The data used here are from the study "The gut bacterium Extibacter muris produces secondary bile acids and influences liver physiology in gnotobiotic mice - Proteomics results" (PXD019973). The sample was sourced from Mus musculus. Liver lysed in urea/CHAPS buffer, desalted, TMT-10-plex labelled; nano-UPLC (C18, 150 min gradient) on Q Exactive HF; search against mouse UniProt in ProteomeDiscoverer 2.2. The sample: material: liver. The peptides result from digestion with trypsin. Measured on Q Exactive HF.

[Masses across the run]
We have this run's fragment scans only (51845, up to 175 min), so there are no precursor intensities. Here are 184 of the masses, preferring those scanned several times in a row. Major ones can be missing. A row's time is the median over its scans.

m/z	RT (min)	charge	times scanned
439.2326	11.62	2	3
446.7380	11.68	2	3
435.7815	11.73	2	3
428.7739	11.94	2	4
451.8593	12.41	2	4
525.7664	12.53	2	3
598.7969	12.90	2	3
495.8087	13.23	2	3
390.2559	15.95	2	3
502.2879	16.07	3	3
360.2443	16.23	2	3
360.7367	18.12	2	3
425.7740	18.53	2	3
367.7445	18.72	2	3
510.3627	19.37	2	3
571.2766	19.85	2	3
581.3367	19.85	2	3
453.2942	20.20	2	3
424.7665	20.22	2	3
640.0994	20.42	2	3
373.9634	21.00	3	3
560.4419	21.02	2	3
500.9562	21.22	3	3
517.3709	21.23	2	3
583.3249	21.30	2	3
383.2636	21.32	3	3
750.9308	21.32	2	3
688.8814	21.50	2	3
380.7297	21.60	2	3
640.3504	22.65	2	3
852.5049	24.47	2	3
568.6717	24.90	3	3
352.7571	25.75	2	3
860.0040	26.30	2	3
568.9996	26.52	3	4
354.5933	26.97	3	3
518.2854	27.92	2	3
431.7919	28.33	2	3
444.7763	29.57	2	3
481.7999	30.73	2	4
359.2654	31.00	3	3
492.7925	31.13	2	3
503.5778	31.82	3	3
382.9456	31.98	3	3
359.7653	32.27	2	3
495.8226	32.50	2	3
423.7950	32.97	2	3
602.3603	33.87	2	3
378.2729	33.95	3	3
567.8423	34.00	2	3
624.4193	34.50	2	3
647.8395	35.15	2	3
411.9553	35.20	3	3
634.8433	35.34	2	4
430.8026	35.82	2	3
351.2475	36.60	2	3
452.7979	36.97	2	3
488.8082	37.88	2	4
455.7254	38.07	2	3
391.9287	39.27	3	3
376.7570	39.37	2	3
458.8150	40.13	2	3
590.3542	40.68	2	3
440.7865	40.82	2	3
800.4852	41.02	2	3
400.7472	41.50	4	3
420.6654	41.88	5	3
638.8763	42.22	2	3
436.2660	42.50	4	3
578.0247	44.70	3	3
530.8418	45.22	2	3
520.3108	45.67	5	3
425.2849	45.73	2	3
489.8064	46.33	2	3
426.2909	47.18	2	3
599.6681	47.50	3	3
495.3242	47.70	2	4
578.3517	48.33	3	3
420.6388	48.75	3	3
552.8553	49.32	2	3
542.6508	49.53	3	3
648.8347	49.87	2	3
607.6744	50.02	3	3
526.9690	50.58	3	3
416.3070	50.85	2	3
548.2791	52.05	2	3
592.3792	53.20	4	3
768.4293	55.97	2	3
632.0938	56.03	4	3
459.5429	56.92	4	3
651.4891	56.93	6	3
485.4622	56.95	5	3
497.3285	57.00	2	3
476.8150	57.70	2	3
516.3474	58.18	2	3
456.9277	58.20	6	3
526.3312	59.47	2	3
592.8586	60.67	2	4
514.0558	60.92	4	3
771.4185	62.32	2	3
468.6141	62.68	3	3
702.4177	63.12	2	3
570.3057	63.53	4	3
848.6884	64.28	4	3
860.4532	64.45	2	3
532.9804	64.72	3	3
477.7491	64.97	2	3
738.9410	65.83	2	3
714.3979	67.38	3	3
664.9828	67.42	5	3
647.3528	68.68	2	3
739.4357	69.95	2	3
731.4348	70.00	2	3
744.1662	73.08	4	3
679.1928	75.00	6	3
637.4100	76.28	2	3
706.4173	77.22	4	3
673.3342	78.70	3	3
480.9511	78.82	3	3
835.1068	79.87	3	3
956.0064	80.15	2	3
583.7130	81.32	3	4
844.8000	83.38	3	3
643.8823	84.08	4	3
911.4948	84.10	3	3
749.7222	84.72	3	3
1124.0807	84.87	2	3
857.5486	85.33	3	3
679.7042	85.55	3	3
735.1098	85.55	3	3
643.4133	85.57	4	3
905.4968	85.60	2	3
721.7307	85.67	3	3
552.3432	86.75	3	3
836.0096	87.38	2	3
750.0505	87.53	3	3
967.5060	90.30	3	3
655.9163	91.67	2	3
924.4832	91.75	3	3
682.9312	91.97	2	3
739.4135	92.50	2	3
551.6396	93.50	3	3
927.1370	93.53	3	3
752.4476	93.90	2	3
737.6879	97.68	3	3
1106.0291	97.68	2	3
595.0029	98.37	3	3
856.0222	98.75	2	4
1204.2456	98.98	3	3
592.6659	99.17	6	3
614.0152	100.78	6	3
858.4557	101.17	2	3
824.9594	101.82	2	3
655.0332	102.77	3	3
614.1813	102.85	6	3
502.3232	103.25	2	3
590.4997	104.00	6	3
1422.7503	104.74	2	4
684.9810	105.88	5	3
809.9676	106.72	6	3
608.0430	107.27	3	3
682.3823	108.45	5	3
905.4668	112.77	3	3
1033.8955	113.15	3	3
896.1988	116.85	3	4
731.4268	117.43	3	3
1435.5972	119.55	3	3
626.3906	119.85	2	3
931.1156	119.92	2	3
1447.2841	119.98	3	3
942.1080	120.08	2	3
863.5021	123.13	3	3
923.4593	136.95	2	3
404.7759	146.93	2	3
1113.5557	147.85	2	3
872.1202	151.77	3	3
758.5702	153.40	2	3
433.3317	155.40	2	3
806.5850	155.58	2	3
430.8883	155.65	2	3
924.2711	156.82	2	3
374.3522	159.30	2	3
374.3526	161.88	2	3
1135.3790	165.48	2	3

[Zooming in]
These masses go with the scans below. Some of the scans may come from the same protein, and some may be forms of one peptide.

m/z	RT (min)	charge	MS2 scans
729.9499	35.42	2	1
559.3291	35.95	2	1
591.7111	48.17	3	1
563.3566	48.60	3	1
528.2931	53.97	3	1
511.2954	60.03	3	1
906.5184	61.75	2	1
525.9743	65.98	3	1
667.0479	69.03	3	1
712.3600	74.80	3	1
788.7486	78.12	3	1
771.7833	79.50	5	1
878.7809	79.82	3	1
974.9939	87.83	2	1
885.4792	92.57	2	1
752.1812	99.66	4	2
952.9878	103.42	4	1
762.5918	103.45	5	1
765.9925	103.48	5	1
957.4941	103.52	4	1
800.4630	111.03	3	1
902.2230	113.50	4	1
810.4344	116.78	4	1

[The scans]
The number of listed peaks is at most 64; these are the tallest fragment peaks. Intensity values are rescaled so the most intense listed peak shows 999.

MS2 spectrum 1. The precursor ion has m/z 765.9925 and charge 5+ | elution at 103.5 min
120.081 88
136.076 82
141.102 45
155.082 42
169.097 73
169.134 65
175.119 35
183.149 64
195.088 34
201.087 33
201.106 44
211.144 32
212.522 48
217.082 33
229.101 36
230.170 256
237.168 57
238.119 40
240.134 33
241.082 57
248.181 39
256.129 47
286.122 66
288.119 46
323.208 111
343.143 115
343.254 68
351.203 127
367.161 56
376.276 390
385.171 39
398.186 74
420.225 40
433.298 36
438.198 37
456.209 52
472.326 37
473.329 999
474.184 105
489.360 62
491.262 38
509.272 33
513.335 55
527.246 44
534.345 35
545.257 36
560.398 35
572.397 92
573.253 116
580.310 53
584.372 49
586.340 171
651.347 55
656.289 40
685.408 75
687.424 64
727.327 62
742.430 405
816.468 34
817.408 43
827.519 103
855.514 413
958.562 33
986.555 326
Assignments:
m/z 473.329: y2
m/z 855.514: b6
m/z 742.430: b5
m/z 376.276: y1
m/z 986.555: b7
m/z 230.170: whole tag
m/z 586.340: b3
m/z 573.253: internal PMGGMV
m/z 343.143: internal PMGG
m/z 474.184: internal PMGGM
m/z 827.519: a6
m/z 572.397: y3
m/z 685.408: b4
m/z 169.097: internal AP
m/z 343.254: b1
m/z 286.122: internal PMG
m/z 687.424: y4
m/z 237.168: y2++
m/z 456.209: internal PASEA
m/z 256.129: internal PAS
m/z 288.119: internal ASE
m/z 141.102: internal AP-CO
m/z 201.106: internal MP-CO
m/z 527.246: internal PASEAA
m/z 155.082: internal GP
m/z 238.119: internal PAS-H2O
m/z 385.171: internal PASE
m/z 229.101: internal MP
m/z 816.468: y5
m/z 217.082: internal SE
m/z 201.087: internal EA
m/z 958.562: a7
m/z 240.134: internal AAP
Candidate peptides:
1. [+229.1629]-IQDVGLMPMGGMVP[+15.9949]GPVSAAAPASEAAEEEDVPK[+229.1629] isolated at M+1, probability 45%
2. [+229.1629]-IQDVGLMPMGGM[+15.9949]VPGPVSAAAPASEAAEEEDVPK[+229.1629] isolated at M+1, probability 20%
3. [+229.1629]-IQDVGLMPM[+15.9949]GGMVPGPVSAAAPASEAAEEEDVPK[+229.1629] isolated at M+1, probability 15%
The fragments leave the site open.

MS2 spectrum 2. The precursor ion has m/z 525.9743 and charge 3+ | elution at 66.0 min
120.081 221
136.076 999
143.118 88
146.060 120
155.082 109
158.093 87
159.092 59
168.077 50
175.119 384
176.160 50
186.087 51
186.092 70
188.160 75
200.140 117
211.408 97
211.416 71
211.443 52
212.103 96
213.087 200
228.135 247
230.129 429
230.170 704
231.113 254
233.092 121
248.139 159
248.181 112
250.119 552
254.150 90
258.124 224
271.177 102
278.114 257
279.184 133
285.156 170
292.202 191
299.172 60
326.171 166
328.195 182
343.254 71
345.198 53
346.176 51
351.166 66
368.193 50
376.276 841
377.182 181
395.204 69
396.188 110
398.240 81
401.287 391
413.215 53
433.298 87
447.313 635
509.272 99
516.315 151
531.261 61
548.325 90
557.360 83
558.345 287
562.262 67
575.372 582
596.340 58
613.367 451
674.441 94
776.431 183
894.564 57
Assignments:
m/z 136.076: immonium Y
m/z 376.276: y1
m/z 230.170: whole tag
m/z 447.313: y2
m/z 575.372: y3
m/z 250.119: a2
m/z 558.345: y3-NH3
m/z 278.114: b2
m/z 377.182: b3
m/z 285.156: internal VQG
m/z 674.441: y4
m/z 557.360: y3-H2O
m/z 398.240: internal VQGI
m/z 562.262: b5
m/z 299.172: internal QGI
m/z 413.215: internal QGIN
Candidate peptides:
1. NYVQGINLVQAK[+229.1629], probability 99%

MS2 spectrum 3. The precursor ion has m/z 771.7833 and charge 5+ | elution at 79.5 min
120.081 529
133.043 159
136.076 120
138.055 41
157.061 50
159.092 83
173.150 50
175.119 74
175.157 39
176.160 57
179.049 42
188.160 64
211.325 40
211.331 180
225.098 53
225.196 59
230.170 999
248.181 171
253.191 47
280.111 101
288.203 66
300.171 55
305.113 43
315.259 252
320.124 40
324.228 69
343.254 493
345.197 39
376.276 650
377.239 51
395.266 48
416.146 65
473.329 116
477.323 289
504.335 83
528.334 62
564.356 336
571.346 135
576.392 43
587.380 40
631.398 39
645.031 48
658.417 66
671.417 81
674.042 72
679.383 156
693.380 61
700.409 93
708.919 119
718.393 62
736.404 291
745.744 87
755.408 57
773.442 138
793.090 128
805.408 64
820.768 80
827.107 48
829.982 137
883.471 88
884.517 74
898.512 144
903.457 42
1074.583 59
Assignments:
m/z 230.170: whole tag
m/z 376.276: y1
m/z 120.081: immonium F
m/z 343.254: b1
m/z 564.356: y3
m/z 736.404: y5
m/z 477.323: y2
m/z 315.259: a1
m/z 133.043: immonium C(cam)
m/z 679.383: y4
m/z 898.512: b11++
m/z 773.442: b9++
m/z 829.982: b10++
m/z 571.346: b3
m/z 793.090: b16+++
m/z 136.076: immonium Y
m/z 708.919: b8++
m/z 700.409: b8-NH3++
m/z 883.471: y6
m/z 159.092: immonium W
m/z 674.042: b13+++
m/z 718.393: y5-H2O
m/z 225.098: internal HS
m/z 645.031: b12+++
m/z 320.124: internal FGD
Candidate peptides:
1. [+229.1629]-LPMPYLK[+229.1629]DELHHSGWNTC[+57.0215]SSC[+57.0215]FGDSTK[+229.1629], probability 99%

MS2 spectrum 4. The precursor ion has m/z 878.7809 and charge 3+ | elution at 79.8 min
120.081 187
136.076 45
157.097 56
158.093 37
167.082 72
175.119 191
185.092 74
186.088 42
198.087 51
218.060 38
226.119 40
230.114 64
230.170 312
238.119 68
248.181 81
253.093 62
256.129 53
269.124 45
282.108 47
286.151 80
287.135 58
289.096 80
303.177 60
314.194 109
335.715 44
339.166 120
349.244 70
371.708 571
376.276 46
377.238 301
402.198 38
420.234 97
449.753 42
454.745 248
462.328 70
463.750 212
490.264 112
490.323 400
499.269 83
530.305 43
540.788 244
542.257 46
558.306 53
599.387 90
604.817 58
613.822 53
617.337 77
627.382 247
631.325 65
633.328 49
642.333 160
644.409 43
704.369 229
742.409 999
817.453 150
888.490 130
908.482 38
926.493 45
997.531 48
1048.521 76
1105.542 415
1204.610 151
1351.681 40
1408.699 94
Assignments:
m/z 742.409: b4
m/z 371.708: b4++
m/z 1105.542: y10
m/z 490.323: b2
m/z 230.170: whole tag
m/z 377.238: b1
m/z 454.745: b6-H2O++
m/z 627.382: b3
m/z 540.788: b8-H2O++
m/z 704.369: y6
m/z 463.750: b6++
m/z 175.119: y1
m/z 120.081: immonium F
m/z 642.333: b10++
m/z 1204.610: y11
m/z 817.453: y7
m/z 888.490: y8
m/z 490.264: b7-H2O++
m/z 314.194: b3++
m/z 420.234: b5++
m/z 1408.699: y13
m/z 599.387: a3
m/z 499.269: b7++
m/z 286.151: y2-NH3
m/z 289.096: internal GC[+57.0215]A
m/z 617.337: y5
m/z 1048.521: y9
m/z 185.092: internal PS
m/z 167.082: internal PS-H2O
m/z 462.328: a2
m/z 349.244: a1
m/z 238.119: internal PSA-H2O
m/z 230.114: internal TQ
m/z 253.093: internal HD
m/z 303.177: y2
m/z 287.135: internal TQG
m/z 604.817: b9-H2O++
m/z 157.097: internal VG
m/z 613.822: b9++
m/z 256.129: internal PSA
m/z 633.328: b10-H2O++
m/z 997.531: b7
m/z 542.257: internal PSATQG
m/z 926.493: b6
m/z 269.124: internal TQG-H2O
m/z 530.305: y4
m/z 186.088: internal QG
m/z 1351.681: y12
m/z 402.198: internal LSSN
m/z 908.482: b6-H2O
m/z 218.060: internal GC[+57.0215]
m/z 158.093: y1-NH3
Candidate peptides:
1. [+229.1629]-FLHDPSATQGFVGC[+57.0215]ALSSNIQR, probability 99%

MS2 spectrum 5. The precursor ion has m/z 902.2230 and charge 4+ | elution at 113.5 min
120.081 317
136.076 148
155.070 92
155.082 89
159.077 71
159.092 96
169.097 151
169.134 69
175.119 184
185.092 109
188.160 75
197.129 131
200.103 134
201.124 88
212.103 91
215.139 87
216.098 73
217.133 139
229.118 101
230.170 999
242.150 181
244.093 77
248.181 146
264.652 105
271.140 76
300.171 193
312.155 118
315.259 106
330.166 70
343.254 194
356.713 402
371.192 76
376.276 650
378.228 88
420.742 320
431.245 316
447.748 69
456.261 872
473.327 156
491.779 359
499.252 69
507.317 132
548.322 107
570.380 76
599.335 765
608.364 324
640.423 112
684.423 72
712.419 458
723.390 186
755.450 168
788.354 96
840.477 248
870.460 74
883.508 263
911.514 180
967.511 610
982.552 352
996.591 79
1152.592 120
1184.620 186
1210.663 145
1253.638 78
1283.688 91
Assignments:
m/z 230.170: whole tag
m/z 599.335: b4
m/z 376.276: y1
m/z 967.511: y6
m/z 712.419: b5
m/z 982.552: b8
m/z 608.364: y3
m/z 120.081: immonium F
m/z 431.245: b2
m/z 840.477: b6
m/z 723.390: y4
m/z 911.514: b7
m/z 1210.663: b10
m/z 200.103: internal AGA
m/z 507.317: y2
m/z 1152.592: y8
m/z 312.155: internal DLT-H2O
m/z 1253.638: y9
m/z 271.140: internal QAA
m/z 371.192: internal AAID
m/z 870.460: y5
m/z 216.098: internal GGT
m/z 684.423: a5
m/z 330.166: internal DLT
Candidate peptides:
1. [+229.1629]-SNPAIQAAIDLTAGAAGGTAC[+57.0215]VLTGQPFDTMK[+229.1629], probability 90%

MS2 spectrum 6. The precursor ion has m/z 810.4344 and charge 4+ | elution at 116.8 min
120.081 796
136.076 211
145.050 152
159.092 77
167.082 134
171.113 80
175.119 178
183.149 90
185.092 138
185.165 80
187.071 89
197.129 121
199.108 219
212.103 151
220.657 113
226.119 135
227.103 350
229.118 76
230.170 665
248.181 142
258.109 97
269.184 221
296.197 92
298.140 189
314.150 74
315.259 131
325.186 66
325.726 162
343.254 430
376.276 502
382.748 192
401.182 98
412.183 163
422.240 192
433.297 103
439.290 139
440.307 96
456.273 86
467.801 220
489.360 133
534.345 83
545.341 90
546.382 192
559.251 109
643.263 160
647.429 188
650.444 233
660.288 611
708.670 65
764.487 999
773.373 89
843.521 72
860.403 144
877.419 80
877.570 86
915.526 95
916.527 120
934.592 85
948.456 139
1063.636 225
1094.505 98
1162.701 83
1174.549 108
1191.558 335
Assignments:
m/z 764.487: b5
m/z 120.081: immonium F
m/z 230.170: whole tag
m/z 660.288: y5
m/z 343.254: b1
m/z 227.103: internal PE
m/z 1191.558: y10
m/z 650.444: b4
m/z 1063.636: b8
m/z 199.108: internal PE-CO
m/z 422.240: internal PPLN
m/z 298.140: internal PEA
m/z 175.119: y1
m/z 412.183: internal PEAN
m/z 643.263: y5-NH3
m/z 212.103: internal PN
m/z 860.403: y7
m/z 185.092: internal PS
m/z 167.082: internal PS-H2O
m/z 315.259: a1
m/z 559.251: internal PEANF
m/z 1094.505: y9
m/z 440.307: b2
m/z 773.373: y6
m/z 187.071: internal GE
m/z 877.570: b6
m/z 934.592: b7
m/z 1162.701: b9
m/z 171.113: internal IG
m/z 229.118: internal EV
m/z 325.186: internal PLN
Candidate peptides:
1. [+229.1629]-LPPLNIGEVLTLPEANFPSFSLPNC[+57.0215]NR, probability 99%

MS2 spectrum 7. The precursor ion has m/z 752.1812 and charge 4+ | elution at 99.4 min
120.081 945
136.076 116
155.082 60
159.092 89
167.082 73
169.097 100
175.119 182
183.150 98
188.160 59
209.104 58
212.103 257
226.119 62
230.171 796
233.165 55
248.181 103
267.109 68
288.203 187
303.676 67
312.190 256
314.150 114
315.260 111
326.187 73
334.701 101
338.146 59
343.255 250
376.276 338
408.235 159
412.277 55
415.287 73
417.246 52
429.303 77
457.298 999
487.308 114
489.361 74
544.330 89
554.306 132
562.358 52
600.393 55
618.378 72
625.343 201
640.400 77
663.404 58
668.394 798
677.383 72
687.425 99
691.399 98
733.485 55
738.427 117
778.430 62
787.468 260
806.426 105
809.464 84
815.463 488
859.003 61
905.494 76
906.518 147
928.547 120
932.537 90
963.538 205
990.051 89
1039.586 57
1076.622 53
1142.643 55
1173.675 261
Assignments:
m/z 457.298: b2
m/z 120.081: immonium F
m/z 668.394: b4
m/z 230.171: whole tag
m/z 815.463: b5
m/z 1173.675: y11
m/z 787.468: a5
m/z 212.103: internal NP
m/z 343.255: b1
m/z 963.538: y9
m/z 625.343: y5
m/z 288.203: y2
m/z 175.119: y1
m/z 906.518: y8
m/z 554.306: y4
m/z 928.547: b6
m/z 738.427: y6
m/z 487.308: internal K[+229.1629]E
m/z 315.260: a1
m/z 169.097: internal PA
m/z 691.399: internal FGK[+229.1629]E
m/z 932.537: y15++
m/z 544.330: internal GK[+229.1629]E
m/z 990.051: y16++
m/z 809.464: y7
m/z 429.303: a2
m/z 640.400: a4
m/z 415.287: internal GK[+229.1629]
m/z 677.383: internal DFGK[+229.1629]
m/z 267.109: internal HE
m/z 226.119: internal GPA
m/z 859.003: y14++
m/z 155.082: internal GP
m/z 338.146: internal AHE
m/z 209.104: internal AH
m/z 1039.586: y17++
m/z 1142.643: b8
m/z 1076.622: y10
m/z 562.358: internal FGK[+229.1629]
m/z 417.246: y3
Candidate peptides:
1. [+229.1629]-LNPNFLVDFGK[+229.1629]EPLGPALAHELR, probability 99%

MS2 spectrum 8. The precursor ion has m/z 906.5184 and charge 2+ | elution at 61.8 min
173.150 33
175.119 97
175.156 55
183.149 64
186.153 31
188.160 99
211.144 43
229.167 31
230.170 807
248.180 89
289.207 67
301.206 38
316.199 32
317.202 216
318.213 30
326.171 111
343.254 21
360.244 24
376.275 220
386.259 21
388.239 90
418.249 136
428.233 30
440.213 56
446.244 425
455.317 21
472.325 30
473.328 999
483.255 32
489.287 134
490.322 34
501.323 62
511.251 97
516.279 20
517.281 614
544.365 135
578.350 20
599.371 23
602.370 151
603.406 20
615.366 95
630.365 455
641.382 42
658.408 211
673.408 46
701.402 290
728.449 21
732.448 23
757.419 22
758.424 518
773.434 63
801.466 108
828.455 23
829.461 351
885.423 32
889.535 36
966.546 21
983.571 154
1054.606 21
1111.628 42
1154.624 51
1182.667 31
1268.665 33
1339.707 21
Assignments:
m/z 473.328: y2
m/z 230.170: whole tag
m/z 517.281: b3
m/z 758.424: b6
m/z 630.365: b4
m/z 446.244: b2
m/z 829.461: b7
m/z 701.402: b5
m/z 376.275: y1
m/z 317.202: b1
m/z 658.408: y4
m/z 983.571: y7
m/z 602.370: a4
m/z 418.249: a2
m/z 544.365: y3
m/z 489.287: a3
m/z 326.171: internal PLD
m/z 801.466: a7
m/z 511.251: internal PLDNA
m/z 289.207: a1
m/z 183.149: internal PL-CO
m/z 773.434: y5
m/z 440.213: internal PLDN
m/z 1154.624: b10
m/z 673.408: a5
m/z 211.144: internal PL
m/z 641.382: y4-NH3
m/z 1111.628: y9
m/z 1268.665: b11
m/z 1182.667: y10
m/z 428.233: b2-H2O
m/z 966.546: y7-NH3
m/z 1054.606: y8
m/z 1339.707: b12
m/z 455.317: y2-H2O
Candidate peptides:
1. [+229.1629]-SEALAGAPLDNAPK[+229.1629], probability 99%

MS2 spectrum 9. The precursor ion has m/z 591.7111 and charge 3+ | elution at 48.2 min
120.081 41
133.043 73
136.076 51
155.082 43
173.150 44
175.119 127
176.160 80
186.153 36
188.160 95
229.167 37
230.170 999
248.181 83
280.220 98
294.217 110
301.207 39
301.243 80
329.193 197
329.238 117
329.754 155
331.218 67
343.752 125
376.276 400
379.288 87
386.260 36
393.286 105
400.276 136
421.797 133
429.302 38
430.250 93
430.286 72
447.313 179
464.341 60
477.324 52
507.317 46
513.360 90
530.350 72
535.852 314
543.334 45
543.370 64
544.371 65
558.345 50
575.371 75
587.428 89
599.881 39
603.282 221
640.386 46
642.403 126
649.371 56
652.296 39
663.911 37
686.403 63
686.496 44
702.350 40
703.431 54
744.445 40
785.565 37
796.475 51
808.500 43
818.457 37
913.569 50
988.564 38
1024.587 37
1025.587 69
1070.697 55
Assignments:
m/z 230.170: whole tag
m/z 376.276: y1
m/z 535.852: b6++
m/z 447.313: y2
m/z 421.797: b4++
m/z 343.752: b2++
m/z 294.217: b1++
m/z 393.286: b3++
m/z 587.428: b1
m/z 575.371: y3
m/z 430.286: y2-NH3
m/z 686.403: y4-NH3
m/z 1070.697: b6
m/z 703.431: y4
m/z 558.345: y3-NH3
m/z 686.496: b2
m/z 599.881: b7++
m/z 429.302: y2-H2O
m/z 988.564: y7
m/z 785.565: b3
m/z 818.457: y5
m/z 663.911: b8++
Candidate peptides:
1. [+229.1629]-K[+229.1629]VVGLDQQAK[+229.1629], probability 99%

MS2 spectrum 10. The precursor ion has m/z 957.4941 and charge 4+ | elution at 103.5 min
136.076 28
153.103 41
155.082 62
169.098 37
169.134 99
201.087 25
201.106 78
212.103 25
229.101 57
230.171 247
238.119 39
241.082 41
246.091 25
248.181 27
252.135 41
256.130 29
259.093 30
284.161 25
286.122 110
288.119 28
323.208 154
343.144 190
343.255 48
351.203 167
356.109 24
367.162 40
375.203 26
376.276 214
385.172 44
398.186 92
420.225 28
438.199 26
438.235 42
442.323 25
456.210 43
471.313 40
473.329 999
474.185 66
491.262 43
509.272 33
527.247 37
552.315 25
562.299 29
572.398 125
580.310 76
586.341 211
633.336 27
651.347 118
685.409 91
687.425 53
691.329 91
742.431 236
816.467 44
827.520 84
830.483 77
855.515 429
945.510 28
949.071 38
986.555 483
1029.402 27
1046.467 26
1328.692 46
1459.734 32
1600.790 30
Assignments:
m/z 473.329: y2
m/z 986.555: b7
m/z 855.515: b6
m/z 230.171: whole tag
m/z 742.431: b5
m/z 376.276: y1
m/z 586.341: b3
m/z 343.144: internal PMGG
m/z 572.398: y3
m/z 286.122: internal PMG
m/z 685.409: b4
m/z 827.520: a6
m/z 201.106: internal MP-CO
m/z 474.185: internal PMGGM
m/z 155.082: internal GP
m/z 229.101: internal MP
m/z 687.425: y4
m/z 343.255: b1
m/z 1328.692: b11
m/z 385.172: internal PASE
m/z 816.467: y5
m/z 456.210: internal PASEA
m/z 241.082: internal EE-H2O
m/z 471.313: b2
m/z 238.119: internal PAS-H2O
m/z 527.247: internal PASEAA
m/z 169.098: internal AP
m/z 1459.734: b12
m/z 1600.790: y13
m/z 259.093: internal EE
m/z 256.130: internal PAS
m/z 945.510: y6
m/z 288.119: internal ASE
m/z 284.161: internal PVS
m/z 246.091: internal MGG
m/z 201.087: internal EA
Candidate peptides:
1. [+229.1629]-IQDVGLMPMGGMVP[+15.9949]GPVSAAAPASEAAEEEDVPK[+229.1629] isolated at M+2, probability 80%
2. [+229.1629]-IQDVGLMPMGGMVPGP[+15.9949]VSAAAPASEAAEEEDVPK[+229.1629] isolated at M+2, probability 5%
The fragments leave the site open.

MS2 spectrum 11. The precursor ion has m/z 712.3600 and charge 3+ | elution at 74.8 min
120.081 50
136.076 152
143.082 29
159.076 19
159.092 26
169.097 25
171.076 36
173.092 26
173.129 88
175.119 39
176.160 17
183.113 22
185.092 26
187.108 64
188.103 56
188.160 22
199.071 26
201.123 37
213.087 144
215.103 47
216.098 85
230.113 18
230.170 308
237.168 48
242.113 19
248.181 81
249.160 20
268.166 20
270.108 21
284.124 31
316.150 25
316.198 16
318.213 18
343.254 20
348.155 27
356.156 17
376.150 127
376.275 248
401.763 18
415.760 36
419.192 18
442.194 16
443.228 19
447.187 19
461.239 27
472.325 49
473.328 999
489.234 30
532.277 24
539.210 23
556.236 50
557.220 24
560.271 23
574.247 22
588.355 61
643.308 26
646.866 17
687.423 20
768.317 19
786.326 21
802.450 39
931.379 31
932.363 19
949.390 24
Assignments:
m/z 473.328: y2
m/z 230.170: whole tag
m/z 376.275: y1
m/z 136.076: immonium Y
m/z 213.087: internal PD
m/z 376.150: internal PDY
m/z 173.129: internal TV-CO
m/z 216.098: b2
m/z 187.108: internal VD-CO
m/z 588.355: y3
m/z 188.103: a2
m/z 556.236: b6-H2O
m/z 237.168: y2++
m/z 215.103: internal VD
m/z 802.450: y5
m/z 201.123: internal TV
m/z 931.379: b9-H2O
m/z 284.124: internal APD
m/z 489.234: internal PDYL
m/z 199.071: b2-NH3
m/z 185.092: internal PD-CO
m/z 173.092: internal AT
m/z 169.097: internal AP
m/z 316.150: internal TVD
m/z 949.390: b9
m/z 557.220: b6-NH3
m/z 560.271: internal PDYLA
m/z 574.247: b6
m/z 183.113: internal TV-H2O
m/z 786.326: b8
m/z 687.423: y4
m/z 768.317: b8-H2O
m/z 159.076: internal TG
m/z 932.363: b9-NH3
m/z 447.187: internal APDY
m/z 356.156: b4-H2O
Candidate peptides:
1. NTGTEAPDYLATVDVDPK[+229.1629], probability 99%

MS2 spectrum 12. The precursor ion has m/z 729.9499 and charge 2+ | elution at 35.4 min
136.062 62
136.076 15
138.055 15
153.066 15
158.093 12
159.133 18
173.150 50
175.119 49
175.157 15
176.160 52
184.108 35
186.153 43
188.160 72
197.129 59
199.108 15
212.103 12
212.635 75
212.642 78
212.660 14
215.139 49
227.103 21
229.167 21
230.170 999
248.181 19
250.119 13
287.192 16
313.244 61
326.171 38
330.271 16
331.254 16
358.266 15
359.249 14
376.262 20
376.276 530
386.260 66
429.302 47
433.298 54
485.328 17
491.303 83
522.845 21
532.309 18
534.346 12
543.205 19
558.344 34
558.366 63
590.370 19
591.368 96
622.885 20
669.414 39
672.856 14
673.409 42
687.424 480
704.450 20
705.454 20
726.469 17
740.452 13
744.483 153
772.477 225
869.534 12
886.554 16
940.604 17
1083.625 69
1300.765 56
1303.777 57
Assignments:
m/z 230.170: whole tag
m/z 376.276: y1
m/z 687.424: y4
m/z 772.477: b5
m/z 744.483: a5
m/z 491.303: y2
m/z 1083.625: b8
m/z 558.366: y6++
m/z 197.129: b2-H2O
m/z 215.139: b2
m/z 429.302: internal AK[+229.1629]
m/z 673.409: y8++
m/z 669.414: y4-H2O
m/z 326.171: b3-H2O
m/z 558.344: internal EAK[+229.1629]
m/z 522.845: y5++
m/z 622.885: y7++
m/z 590.370: y3
m/z 358.266: y1-H2O
m/z 359.249: y1-NH3
m/z 869.534: b6
Candidate peptides:
1. LTEAK[+229.1629]PVDK[+229.1629], probability 99%

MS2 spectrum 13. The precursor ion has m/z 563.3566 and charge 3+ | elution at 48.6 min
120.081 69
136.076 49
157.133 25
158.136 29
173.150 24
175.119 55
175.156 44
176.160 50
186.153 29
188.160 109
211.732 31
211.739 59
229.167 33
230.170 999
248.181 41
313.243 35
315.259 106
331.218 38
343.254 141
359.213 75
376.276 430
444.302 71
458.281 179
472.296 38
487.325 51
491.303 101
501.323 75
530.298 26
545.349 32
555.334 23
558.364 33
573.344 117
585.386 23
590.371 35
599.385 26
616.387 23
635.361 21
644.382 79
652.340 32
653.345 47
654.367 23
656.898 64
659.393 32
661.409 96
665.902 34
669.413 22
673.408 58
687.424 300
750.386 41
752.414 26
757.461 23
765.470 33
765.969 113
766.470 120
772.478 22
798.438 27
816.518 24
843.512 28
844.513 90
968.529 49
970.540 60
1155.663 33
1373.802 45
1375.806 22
Compared with scan 12, this peptide measures about 229.16 Da heavier. Recurring here: that scan's y1, y2, y3, y4, y6++ and y8++. Moved by the same mass: that scan's b2 to 444.302.
Assignments:
m/z 230.170: whole tag
m/z 376.276: y1
m/z 687.424: y4
m/z 343.254: b1
m/z 573.344: b3
m/z 315.259: a1
m/z 491.303: y2
m/z 644.382: b4
m/z 501.323: b5++
m/z 444.302: b2
m/z 656.898: b8++
m/z 673.408: y8++
m/z 590.371: y3
m/z 558.364: y6++
m/z 659.393: internal TEAK[+229.1629]
m/z 545.349: a3
m/z 599.385: b7++
m/z 616.387: a4
m/z 555.334: b3-H2O
m/z 669.413: y4-H2O
Candidate peptides:
1. [+229.1629]-LTEAK[+229.1629]PVDK[+229.1629], probability 99%

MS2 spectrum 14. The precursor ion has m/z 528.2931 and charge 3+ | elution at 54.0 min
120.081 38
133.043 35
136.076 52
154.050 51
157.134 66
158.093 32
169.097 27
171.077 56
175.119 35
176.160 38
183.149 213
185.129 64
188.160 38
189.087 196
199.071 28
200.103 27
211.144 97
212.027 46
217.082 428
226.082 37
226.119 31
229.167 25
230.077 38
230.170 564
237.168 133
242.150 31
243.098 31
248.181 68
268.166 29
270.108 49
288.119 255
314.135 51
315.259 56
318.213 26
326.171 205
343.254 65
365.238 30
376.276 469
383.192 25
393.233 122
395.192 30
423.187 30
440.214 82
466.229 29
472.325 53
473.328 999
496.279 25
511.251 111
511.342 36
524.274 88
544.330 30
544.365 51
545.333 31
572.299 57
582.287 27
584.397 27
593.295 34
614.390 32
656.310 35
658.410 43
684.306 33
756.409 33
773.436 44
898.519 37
Relative to scan 8, this peptide measures about 229.16 Da lighter. Recurring here: that scan's y1, y2, y3, y4 and y5. Shifted by that mass: that scan's b2 to 217.082, b3 to 288.119.
Assignments:
m/z 473.328: y2
m/z 230.170: whole tag
m/z 376.276: y1
m/z 217.082: b2
m/z 288.119: b3
m/z 183.149: internal PL-CO
m/z 326.171: internal PLD
m/z 189.087: a2
m/z 237.168: y2++
m/z 511.251: b6-H2O
m/z 211.144: internal PL
m/z 440.214: internal PLDN
m/z 157.134: internal AL-CO
m/z 185.129: internal AL
m/z 544.365: y3
m/z 270.108: b3-H2O
m/z 773.436: y5
m/z 658.410: y4
m/z 230.077: internal DN
m/z 756.409: y5-NH3
m/z 226.119: internal GAP
m/z 242.150: internal LAG
m/z 199.071: b2-H2O
m/z 200.103: internal AGA
m/z 582.287: b7-H2O
m/z 169.097: internal AP
m/z 383.192: b4-H2O
Candidate peptides:
1. SEALAGAPLDNAPK[+229.1629], probability 99%

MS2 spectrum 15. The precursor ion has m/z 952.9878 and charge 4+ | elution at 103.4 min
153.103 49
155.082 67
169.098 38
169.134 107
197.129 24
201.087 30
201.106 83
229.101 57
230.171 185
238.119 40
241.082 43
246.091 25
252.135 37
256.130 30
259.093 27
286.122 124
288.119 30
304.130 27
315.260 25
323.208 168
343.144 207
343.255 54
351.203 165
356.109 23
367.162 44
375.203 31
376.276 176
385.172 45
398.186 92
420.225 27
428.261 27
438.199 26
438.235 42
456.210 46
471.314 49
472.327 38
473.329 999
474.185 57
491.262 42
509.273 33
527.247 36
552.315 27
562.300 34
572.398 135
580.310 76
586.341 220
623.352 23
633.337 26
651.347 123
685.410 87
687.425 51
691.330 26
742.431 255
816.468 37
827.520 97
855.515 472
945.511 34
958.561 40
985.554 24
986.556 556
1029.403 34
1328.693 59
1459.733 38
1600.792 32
Assignments:
m/z 473.329: y2
m/z 986.556: b7
m/z 855.515: b6
m/z 742.431: b5
m/z 586.341: b3
m/z 343.144: internal PMGG
m/z 230.171: whole tag
m/z 376.276: y1
m/z 351.203: internal VPGP
m/z 572.398: y3
m/z 286.122: internal PMG
m/z 169.134: internal VP-CO
m/z 827.520: a6
m/z 685.410: b4
m/z 201.106: internal MP-CO
m/z 155.082: internal PG
m/z 1328.693: b11
m/z 229.101: internal MP
m/z 474.185: internal PMGGM
m/z 343.255: b1
m/z 687.425: y4
m/z 471.314: b2
m/z 456.210: internal PASEA
m/z 385.172: internal PASE
m/z 241.082: internal EE-H2O
m/z 438.235: internal PGPVS
m/z 958.561: a7
m/z 238.119: internal PAS-H2O
m/z 169.098: internal AP
m/z 1459.733: b12
m/z 816.468: y5
m/z 252.135: internal PGP
m/z 527.247: internal PASEAA
m/z 945.511: y6
m/z 509.273: internal PGPVSA
m/z 1600.792: y13
m/z 288.119: internal ASE
m/z 256.130: internal PAS
m/z 201.087: internal EA
m/z 259.093: internal EE
m/z 315.260: a1
m/z 246.091: internal MGG
m/z 197.129: internal VP
Candidate peptides:
1. [+229.1629]-IQDVGLMPMGGMVPGPVSAAAPASEAAEEEDVPK[+229.1629], probability 90%

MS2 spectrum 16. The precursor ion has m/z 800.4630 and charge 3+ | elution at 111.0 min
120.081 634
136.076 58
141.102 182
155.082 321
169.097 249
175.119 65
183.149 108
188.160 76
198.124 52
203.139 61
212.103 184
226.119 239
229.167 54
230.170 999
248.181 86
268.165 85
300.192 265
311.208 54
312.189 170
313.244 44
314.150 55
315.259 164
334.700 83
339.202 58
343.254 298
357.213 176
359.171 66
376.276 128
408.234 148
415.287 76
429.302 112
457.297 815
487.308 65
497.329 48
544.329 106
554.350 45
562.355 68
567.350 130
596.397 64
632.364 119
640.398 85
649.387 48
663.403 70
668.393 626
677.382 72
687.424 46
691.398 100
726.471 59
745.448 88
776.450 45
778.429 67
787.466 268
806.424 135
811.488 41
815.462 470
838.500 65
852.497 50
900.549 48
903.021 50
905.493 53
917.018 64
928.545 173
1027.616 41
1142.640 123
Compared with scan 7, the neutral mass is about 606.33 Da lighter. The peaks in common include that scan's b1, b2, b4, b5, b6 and b8. Moved by the same mass: that scan's y7 to 203.139 (y2 here), y8 to 300.192 (y3 here), y9 to 357.213 (y4 here), y11 to 567.350 (y6 here).
Assignments:
m/z 230.170: whole tag
m/z 457.297: b2
m/z 120.081: immonium F
m/z 668.393: b4
m/z 815.462: b5
m/z 155.082: internal GP
m/z 343.254: b1
m/z 787.466: a5
m/z 300.192: y3
m/z 169.097: internal PA
m/z 226.119: internal GPA
m/z 212.103: internal NP
m/z 141.102: internal PA-CO
m/z 357.213: y4
m/z 928.545: b6
m/z 315.259: a1
m/z 567.350: y6
m/z 1142.640: b8
m/z 429.302: a2
m/z 544.329: internal GK[+229.1629]E
m/z 691.398: internal FGK[+229.1629]E
m/z 268.165: internal PLG
m/z 640.398: a4
m/z 415.287: internal GK[+229.1629]
m/z 677.382: internal DFGK[+229.1629]
m/z 562.355: internal FGK[+229.1629]
m/z 359.171: internal PNF
m/z 487.308: internal K[+229.1629]E
m/z 917.018: b12++
m/z 203.139: y2
m/z 339.202: y4-H2O
m/z 852.497: b11++
m/z 900.549: a6
m/z 554.350: b3
m/z 1027.616: b7
Candidate peptides:
1. [+229.1629]-LNPNFLVDFGK[+229.1629]EPLGPAL, probability 99%

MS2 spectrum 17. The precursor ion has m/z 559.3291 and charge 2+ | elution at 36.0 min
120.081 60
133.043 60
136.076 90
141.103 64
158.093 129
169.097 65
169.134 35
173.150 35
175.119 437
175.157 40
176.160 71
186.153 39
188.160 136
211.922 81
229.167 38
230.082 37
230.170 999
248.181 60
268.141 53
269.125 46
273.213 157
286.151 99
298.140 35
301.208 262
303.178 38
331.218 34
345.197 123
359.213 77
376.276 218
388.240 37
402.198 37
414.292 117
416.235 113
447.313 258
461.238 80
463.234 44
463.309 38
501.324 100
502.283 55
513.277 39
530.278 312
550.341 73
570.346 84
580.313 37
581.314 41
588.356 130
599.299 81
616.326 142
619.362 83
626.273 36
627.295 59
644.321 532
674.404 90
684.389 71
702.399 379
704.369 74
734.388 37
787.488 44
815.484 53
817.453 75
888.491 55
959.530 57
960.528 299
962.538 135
Against scan 4, the neutral mass is about 1516.68 Da lighter. The peaks in common include scan 4's y1, y2, y6 and y7.
Assignments:
m/z 230.170: whole tag
m/z 175.119: y1
m/z 702.399: b5
m/z 301.208: b1
m/z 273.213: a1
m/z 588.356: b4
m/z 158.093: y1-NH3
m/z 414.292: b2
m/z 501.324: b3
m/z 286.151: y2-NH3
m/z 674.404: a5
m/z 570.346: b4-H2O
m/z 817.453: y7
m/z 704.369: y6
m/z 684.389: b5-H2O
m/z 815.484: b6
m/z 787.488: a6
m/z 513.277: y4-NH3
m/z 303.178: y2
m/z 402.198: internal LSSN
Candidate peptides:
1. [+229.1629]-ALSSNIQR, probability 99%

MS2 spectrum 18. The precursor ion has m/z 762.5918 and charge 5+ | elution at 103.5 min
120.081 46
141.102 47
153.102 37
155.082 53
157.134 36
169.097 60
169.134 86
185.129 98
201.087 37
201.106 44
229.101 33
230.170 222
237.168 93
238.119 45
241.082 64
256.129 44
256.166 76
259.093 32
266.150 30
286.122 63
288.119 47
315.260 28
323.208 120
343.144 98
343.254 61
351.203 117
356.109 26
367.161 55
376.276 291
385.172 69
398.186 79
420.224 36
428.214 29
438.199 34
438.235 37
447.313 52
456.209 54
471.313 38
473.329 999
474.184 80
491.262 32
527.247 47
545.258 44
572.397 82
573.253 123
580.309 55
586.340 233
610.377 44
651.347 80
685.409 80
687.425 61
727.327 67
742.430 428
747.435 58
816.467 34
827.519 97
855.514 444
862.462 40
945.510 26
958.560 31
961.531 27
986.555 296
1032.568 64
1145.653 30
The same neutral mass as scan 15, in a different charge state and at about the same time. The peaks in common include that scan's b6, b7, y1, y2, y3, y4, y5 and y6.
Assignments:
m/z 473.329: y2
m/z 855.514: b6
m/z 742.430: b5
m/z 986.555: b7
m/z 376.276: y1
m/z 586.340: b3
m/z 230.170: whole tag
m/z 573.253: internal PMGGMV
m/z 351.203: internal VPGP
m/z 343.144: internal PMGG
m/z 827.519: a6
m/z 237.168: y2++
m/z 572.397: y3
m/z 474.184: internal PMGGM
m/z 685.409: b4
m/z 385.172: internal PASE
m/z 241.082: internal EE-H2O
m/z 286.122: internal PMG
m/z 343.254: b1
m/z 687.425: y4
m/z 169.097: internal AP
m/z 456.209: internal PASEA
m/z 155.082: internal PG
m/z 288.119: internal ASE
m/z 527.247: internal PASEAA
m/z 141.102: internal AP-CO
m/z 238.119: internal PAS-H2O
m/z 256.129: internal PAS
m/z 201.106: internal MP-CO
m/z 471.313: b2
m/z 438.235: internal PGPVS
m/z 201.087: internal EA
m/z 816.467: y5
m/z 229.101: internal MP
m/z 259.093: internal EE
m/z 958.560: a7
m/z 315.260: a1
m/z 945.510: y6
Candidate peptides:
1. [+229.1629]-IQDVGLMPMGGMVPGPVSAAAPASEAAEEEDVPK[+229.1629], probability 90%

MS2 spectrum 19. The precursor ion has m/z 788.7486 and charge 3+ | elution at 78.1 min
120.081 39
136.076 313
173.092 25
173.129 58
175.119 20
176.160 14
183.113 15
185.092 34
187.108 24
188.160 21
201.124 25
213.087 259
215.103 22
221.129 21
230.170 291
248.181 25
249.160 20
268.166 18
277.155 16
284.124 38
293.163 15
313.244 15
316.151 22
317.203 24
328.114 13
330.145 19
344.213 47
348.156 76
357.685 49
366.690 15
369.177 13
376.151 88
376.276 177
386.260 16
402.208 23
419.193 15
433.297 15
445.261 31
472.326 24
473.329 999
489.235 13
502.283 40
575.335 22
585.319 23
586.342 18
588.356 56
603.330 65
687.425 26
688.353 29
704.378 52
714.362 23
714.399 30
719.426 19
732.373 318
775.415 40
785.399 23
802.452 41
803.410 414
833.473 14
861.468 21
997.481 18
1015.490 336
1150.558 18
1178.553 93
Relative to scan 11, this peptide measures about 229.17 Da heavier. Recurring here: that scan's y1, y2, y3, y4 and y5. Moved by the same mass: that scan's b2 to 445.261, b6 to 803.410, b8 to 1015.490, b9 to 1178.553.
Assignments:
m/z 473.329: y2
m/z 803.410: b6
m/z 1015.490: b8
m/z 732.373: b5
m/z 136.076: immonium Y
m/z 230.170: whole tag
m/z 213.087: internal PD
m/z 376.276: y1
m/z 1178.553: b9
m/z 376.151: internal PDY
m/z 603.330: b4
m/z 173.129: internal TV-CO
m/z 588.356: y3
m/z 704.378: a5
m/z 344.213: b1
m/z 802.452: y5
m/z 502.283: b3
m/z 775.415: a6
m/z 284.124: internal APD
m/z 185.092: internal PD-CO
m/z 445.261: b2
m/z 687.425: y4
m/z 201.124: internal TV
m/z 173.092: internal AT
m/z 187.108: internal VD-CO
m/z 585.319: b4-H2O
m/z 785.399: b6-H2O
m/z 714.362: b5-H2O
m/z 215.103: internal VD
m/z 575.335: a4
m/z 316.151: internal TVD
m/z 249.160: internal YL-CO
m/z 997.481: b8-H2O
m/z 1150.558: a9
m/z 277.155: internal YL
m/z 183.113: internal TV-H2O
m/z 489.235: internal PDYL
Candidate peptides:
1. [+229.1629]-NTGTEAPDYLATVDVDPK[+229.1629], probability 99%

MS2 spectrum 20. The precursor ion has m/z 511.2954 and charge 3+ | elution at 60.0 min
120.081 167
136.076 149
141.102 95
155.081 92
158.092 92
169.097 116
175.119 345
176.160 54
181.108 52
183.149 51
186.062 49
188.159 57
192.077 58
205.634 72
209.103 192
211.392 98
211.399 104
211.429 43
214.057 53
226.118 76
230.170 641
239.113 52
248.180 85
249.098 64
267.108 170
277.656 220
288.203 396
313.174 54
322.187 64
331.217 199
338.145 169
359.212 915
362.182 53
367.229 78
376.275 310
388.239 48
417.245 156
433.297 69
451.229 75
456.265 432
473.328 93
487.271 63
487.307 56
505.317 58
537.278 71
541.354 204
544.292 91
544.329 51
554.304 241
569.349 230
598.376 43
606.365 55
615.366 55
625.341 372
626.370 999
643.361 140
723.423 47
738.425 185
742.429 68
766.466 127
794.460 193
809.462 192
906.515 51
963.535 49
Against scan 7, the neutral mass is about 1473.83 Da lighter. The peaks in common include scan 7's y2, y3, y4, y5, y6, y7, y8 and y9.
Assignments:
m/z 626.370: b4
m/z 359.212: b1
m/z 230.170: whole tag
m/z 456.265: b2
m/z 288.203: y2
m/z 625.341: y5
m/z 175.119: y1
m/z 554.304: y4
m/z 569.349: b3
m/z 277.656: y4++
m/z 541.354: a3
m/z 331.217: a1
m/z 794.460: b6
m/z 809.462: y7
m/z 209.103: internal AH
m/z 738.425: y6
m/z 267.108: internal HE
m/z 338.145: internal AHE
m/z 417.245: y3
m/z 766.466: a6
m/z 169.097: internal PA
m/z 141.102: internal PA-CO
m/z 155.081: internal GP
m/z 158.092: y1-NH3
m/z 226.118: internal GPA
m/z 451.229: internal LAHE
m/z 537.278: y4-NH3
m/z 322.187: internal LAH
m/z 249.098: internal HE-H2O
m/z 313.174: y5++
m/z 239.113: internal HE-CO
m/z 181.108: internal AH-CO
m/z 906.515: y8
m/z 963.535: y9
m/z 723.423: b5
m/z 598.376: a4
Candidate peptides:
1. [+229.1629]-EPLGPALAHELR, probability 90%

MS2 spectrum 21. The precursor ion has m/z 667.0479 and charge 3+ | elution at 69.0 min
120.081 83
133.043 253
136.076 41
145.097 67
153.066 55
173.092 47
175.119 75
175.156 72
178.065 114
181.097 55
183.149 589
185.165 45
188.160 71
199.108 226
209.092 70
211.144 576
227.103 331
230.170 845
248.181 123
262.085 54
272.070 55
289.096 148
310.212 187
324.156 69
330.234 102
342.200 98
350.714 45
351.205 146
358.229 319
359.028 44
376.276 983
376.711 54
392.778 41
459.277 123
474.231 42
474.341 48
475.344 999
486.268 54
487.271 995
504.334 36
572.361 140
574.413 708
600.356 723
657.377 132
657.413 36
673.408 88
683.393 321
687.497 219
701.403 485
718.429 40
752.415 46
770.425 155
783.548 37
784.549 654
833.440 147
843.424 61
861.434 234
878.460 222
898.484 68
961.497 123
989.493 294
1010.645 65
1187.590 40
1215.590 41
Assignments:
m/z 475.344: y2
m/z 487.271: b2
m/z 376.276: y1
m/z 230.170: whole tag
m/z 600.356: b3
m/z 574.413: y3
m/z 784.549: y5
m/z 183.149: internal PL-CO
m/z 211.144: internal PL
m/z 701.403: b4
m/z 227.103: internal PE
m/z 683.393: b4-H2O
m/z 358.229: b1
m/z 989.493: b6
m/z 133.043: immonium C(cam)
m/z 861.434: b5
m/z 199.108: internal PE-CO
m/z 687.497: y4
m/z 310.212: internal PLV
m/z 289.096: internal C[+57.0215]Q
m/z 833.440: a5
m/z 572.361: a3
m/z 961.497: a6
m/z 459.277: a2
m/z 330.234: a1
m/z 673.408: a4
m/z 209.092: internal PE-H2O
m/z 324.156: internal PEP
m/z 1010.645: y7
m/z 843.424: b5-H2O
m/z 262.085: internal TC[+57.0215]
m/z 1215.590: b8
m/z 392.778: y5++
m/z 1187.590: a8
Candidate peptides:
1. [+229.1629]-QELTC[+57.0215]QPEPLVVK[+229.1629], probability 99%

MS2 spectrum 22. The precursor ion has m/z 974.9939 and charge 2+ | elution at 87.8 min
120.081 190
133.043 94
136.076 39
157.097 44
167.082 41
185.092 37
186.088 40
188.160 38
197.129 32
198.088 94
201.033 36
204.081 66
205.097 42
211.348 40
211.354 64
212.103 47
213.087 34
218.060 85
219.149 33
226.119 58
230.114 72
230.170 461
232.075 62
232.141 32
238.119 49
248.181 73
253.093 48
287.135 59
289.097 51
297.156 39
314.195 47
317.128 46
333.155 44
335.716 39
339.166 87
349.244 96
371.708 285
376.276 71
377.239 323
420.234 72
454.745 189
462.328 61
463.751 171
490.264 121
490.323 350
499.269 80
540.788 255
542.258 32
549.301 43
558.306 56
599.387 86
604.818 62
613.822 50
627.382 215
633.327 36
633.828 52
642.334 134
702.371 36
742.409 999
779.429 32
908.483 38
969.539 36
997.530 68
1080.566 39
Against scan 4, the neutral mass is about 685.35 Da lighter. Recurring here: that scan's b1, b2, b3, b4, b7, b9++ and b10++.
Assignments:
m/z 742.409: b4
m/z 230.170: whole tag
m/z 490.323: b2
m/z 377.239: b1
m/z 540.788: b8-H2O++
m/z 627.382: b3
m/z 120.081: immonium F
m/z 642.334: b10++
m/z 349.244: a1
m/z 133.043: immonium C(cam)
m/z 599.387: a3
m/z 218.060: internal GC[+57.0215]
m/z 230.114: internal TQ
m/z 997.530: b7
m/z 204.081: internal C[+57.0215]A-CO
m/z 232.075: internal C[+57.0215]A
m/z 604.818: b9-H2O++
m/z 462.328: a2
m/z 287.135: internal TQG
m/z 633.828: b10-H2O++ 13C
m/z 289.097: internal GC[+57.0215]A
m/z 613.822: b9++
m/z 253.093: internal HD
m/z 212.103: internal TQ-H2O
m/z 317.128: internal VGC[+57.0215]
m/z 157.097: internal VG
m/z 333.155: internal QGF
m/z 205.097: internal GF
m/z 167.082: internal PS-H2O
m/z 186.088: internal QG
m/z 1080.566: b8-H2O
m/z 908.483: b6-H2O
m/z 185.092: internal PS
m/z 633.327: b10-H2O++
m/z 969.539: a7
m/z 213.087: internal DP
m/z 542.258: internal PSATQG
Candidate peptides:
1. [+229.1629]-FLHDPSATQGFVGC[+57.0215]AL, probability 90%

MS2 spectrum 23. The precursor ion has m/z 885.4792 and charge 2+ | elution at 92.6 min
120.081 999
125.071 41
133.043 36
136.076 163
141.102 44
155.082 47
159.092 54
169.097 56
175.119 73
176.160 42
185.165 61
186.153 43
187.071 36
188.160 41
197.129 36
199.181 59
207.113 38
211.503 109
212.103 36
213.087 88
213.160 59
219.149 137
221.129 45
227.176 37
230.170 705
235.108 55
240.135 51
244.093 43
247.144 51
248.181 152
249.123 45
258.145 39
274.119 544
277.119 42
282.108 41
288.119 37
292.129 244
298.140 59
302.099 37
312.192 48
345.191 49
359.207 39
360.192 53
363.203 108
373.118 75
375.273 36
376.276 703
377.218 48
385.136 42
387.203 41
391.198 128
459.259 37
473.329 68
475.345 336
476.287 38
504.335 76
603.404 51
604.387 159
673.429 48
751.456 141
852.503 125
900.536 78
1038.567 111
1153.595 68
Assignments:
m/z 120.081: immonium F
m/z 230.170: whole tag
m/z 376.276: y1
m/z 274.119: b3-H2O
m/z 475.345: y2
m/z 292.129: b3
m/z 604.387: y3
m/z 751.456: y4
m/z 219.149: internal FV-CO
m/z 391.198: b4
m/z 852.503: y5
m/z 1038.567: y7
m/z 363.203: a4
m/z 1153.595: y8
m/z 185.165: internal VL-CO
m/z 199.181: internal LL-CO
m/z 213.160: internal VL
m/z 235.108: internal SF
m/z 247.144: internal FV
m/z 221.129: internal TF-CO
m/z 249.123: internal TF
m/z 277.119: internal FE
m/z 207.113: internal SF-CO
m/z 288.119: internal GET
m/z 302.099: internal DGE
m/z 227.176: internal LL
m/z 187.071: internal GE
Candidate peptides:
1. GSFVLLDGETFEVK[+229.1629], probability 99%

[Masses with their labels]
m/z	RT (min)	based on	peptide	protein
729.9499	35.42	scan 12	LTEAK[+229.1629]PVDK[+229.1629]	Mrpl12
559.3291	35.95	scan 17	[+229.1629]-ALSSNIQR	Selenbp2 (or a close relative)
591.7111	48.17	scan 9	[+229.1629]-K[+229.1629]VVGLDQQAK[+229.1629]	Slc25a15
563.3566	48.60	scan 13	[+229.1629]-LTEAK[+229.1629]PVDK[+229.1629]	Mrpl12
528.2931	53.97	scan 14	SEALAGAPLDNAPK[+229.1629]	Mrpl12
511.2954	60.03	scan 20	[+229.1629]-EPLGPALAHELR	Selenbp2 (or a close relative)
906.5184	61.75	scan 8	[+229.1629]-SEALAGAPLDNAPK[+229.1629]	Mrpl12
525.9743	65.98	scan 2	NYVQGINLVQAK[+229.1629]	Mrpl12
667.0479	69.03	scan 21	[+229.1629]-QELTC[+57.0215]QPEPLVVK[+229.1629]	Selenbp2 (or a close relative)
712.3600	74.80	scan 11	NTGTEAPDYLATVDVDPK[+229.1629]	Selenbp2 (or a close relative)
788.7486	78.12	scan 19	[+229.1629]-NTGTEAPDYLATVDVDPK[+229.1629]	Selenbp2 (or a close relative)
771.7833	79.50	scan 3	[+229.1629]-LPMPYLK[+229.1629]DELHHSGWNTC[+57.0215]SSC[+57.0215]FGDSTK[+229.1629]	Selenbp2 (or a close relative)
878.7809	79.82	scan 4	[+229.1629]-FLHDPSATQGFVGC[+57.0215]ALSSNIQR	Selenbp2 (or a close relative)
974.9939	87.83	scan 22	[+229.1629]-FLHDPSATQGFVGC[+57.0215]AL	Selenbp2 (or a close relative)
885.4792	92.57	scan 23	GSFVLLDGETFEVK[+229.1629]	Selenbp2 (or a close relative)
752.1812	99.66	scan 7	[+229.1629]-LNPNFLVDFGK[+229.1629]EPLGPALAHELR	Selenbp2 (or a close relative)
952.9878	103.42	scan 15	[+229.1629]-IQDVGLMPMGGMVPGPVSAAAPASEAAEEEDVPK[+229.1629]	Mrpl12
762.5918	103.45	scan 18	[+229.1629]-IQDVGLMPMGGMVPGPVSAAAPASEAAEEEDVPK[+229.1629]	Mrpl12
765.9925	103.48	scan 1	[+229.1629]-IQDVGLMPMGGMVP[+15.9949]GPVSAAAPASEAAEEEDVPK[+229.1629] isolated at M+1 (only a guess)	Mrpl12, if the peptide is right
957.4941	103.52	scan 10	[+229.1629]-IQDVGLMPMGGMVP[+15.9949]GPVSAAAPASEAAEEEDVPK[+229.1629] isolated at M+2 (site uncertain)	Mrpl12
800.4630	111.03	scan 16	[+229.1629]-LNPNFLVDFGK[+229.1629]EPLGPAL	Selenbp2 (or a close relative)
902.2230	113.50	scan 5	[+229.1629]-SNPAIQAAIDLTAGAAGGTAC[+57.0215]VLTGQPFDTMK[+229.1629]	Slc25a15
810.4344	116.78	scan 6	[+229.1629]-LPPLNIGEVLTLPEANFPSFSLPNC[+57.0215]NR	Hrg

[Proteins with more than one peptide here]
- Scans 2, 8, 10, 12, 13, 14, 15 and 18: 4 peptides of Large ribosomal subunit protein bL12m (Mrpl12, Q9DB15). These scans cover residues 46-59, 93-126, 137-145 and 154-165 of its 201 residues. Scan 1 may belong here too.
- Scans 3, 4, 7, 11, 16, 17, 19, 20, 21, 22 and 23: 10 peptides of Selenium-binding protein 2 (Selenbp2, Q63836). These scans cover residues 35-52, 63-89, 161-174, 255-276, 367-379 and 438-460 of its 472 residues. Each could also come from a close relative.
- Scans 5 and 9: 2 peptides of Mitochondrial ornithine transporter 1 (Slc25a15, Q9WVD5). These scans cover residues 3-34 and 94-103 of its 301 residues.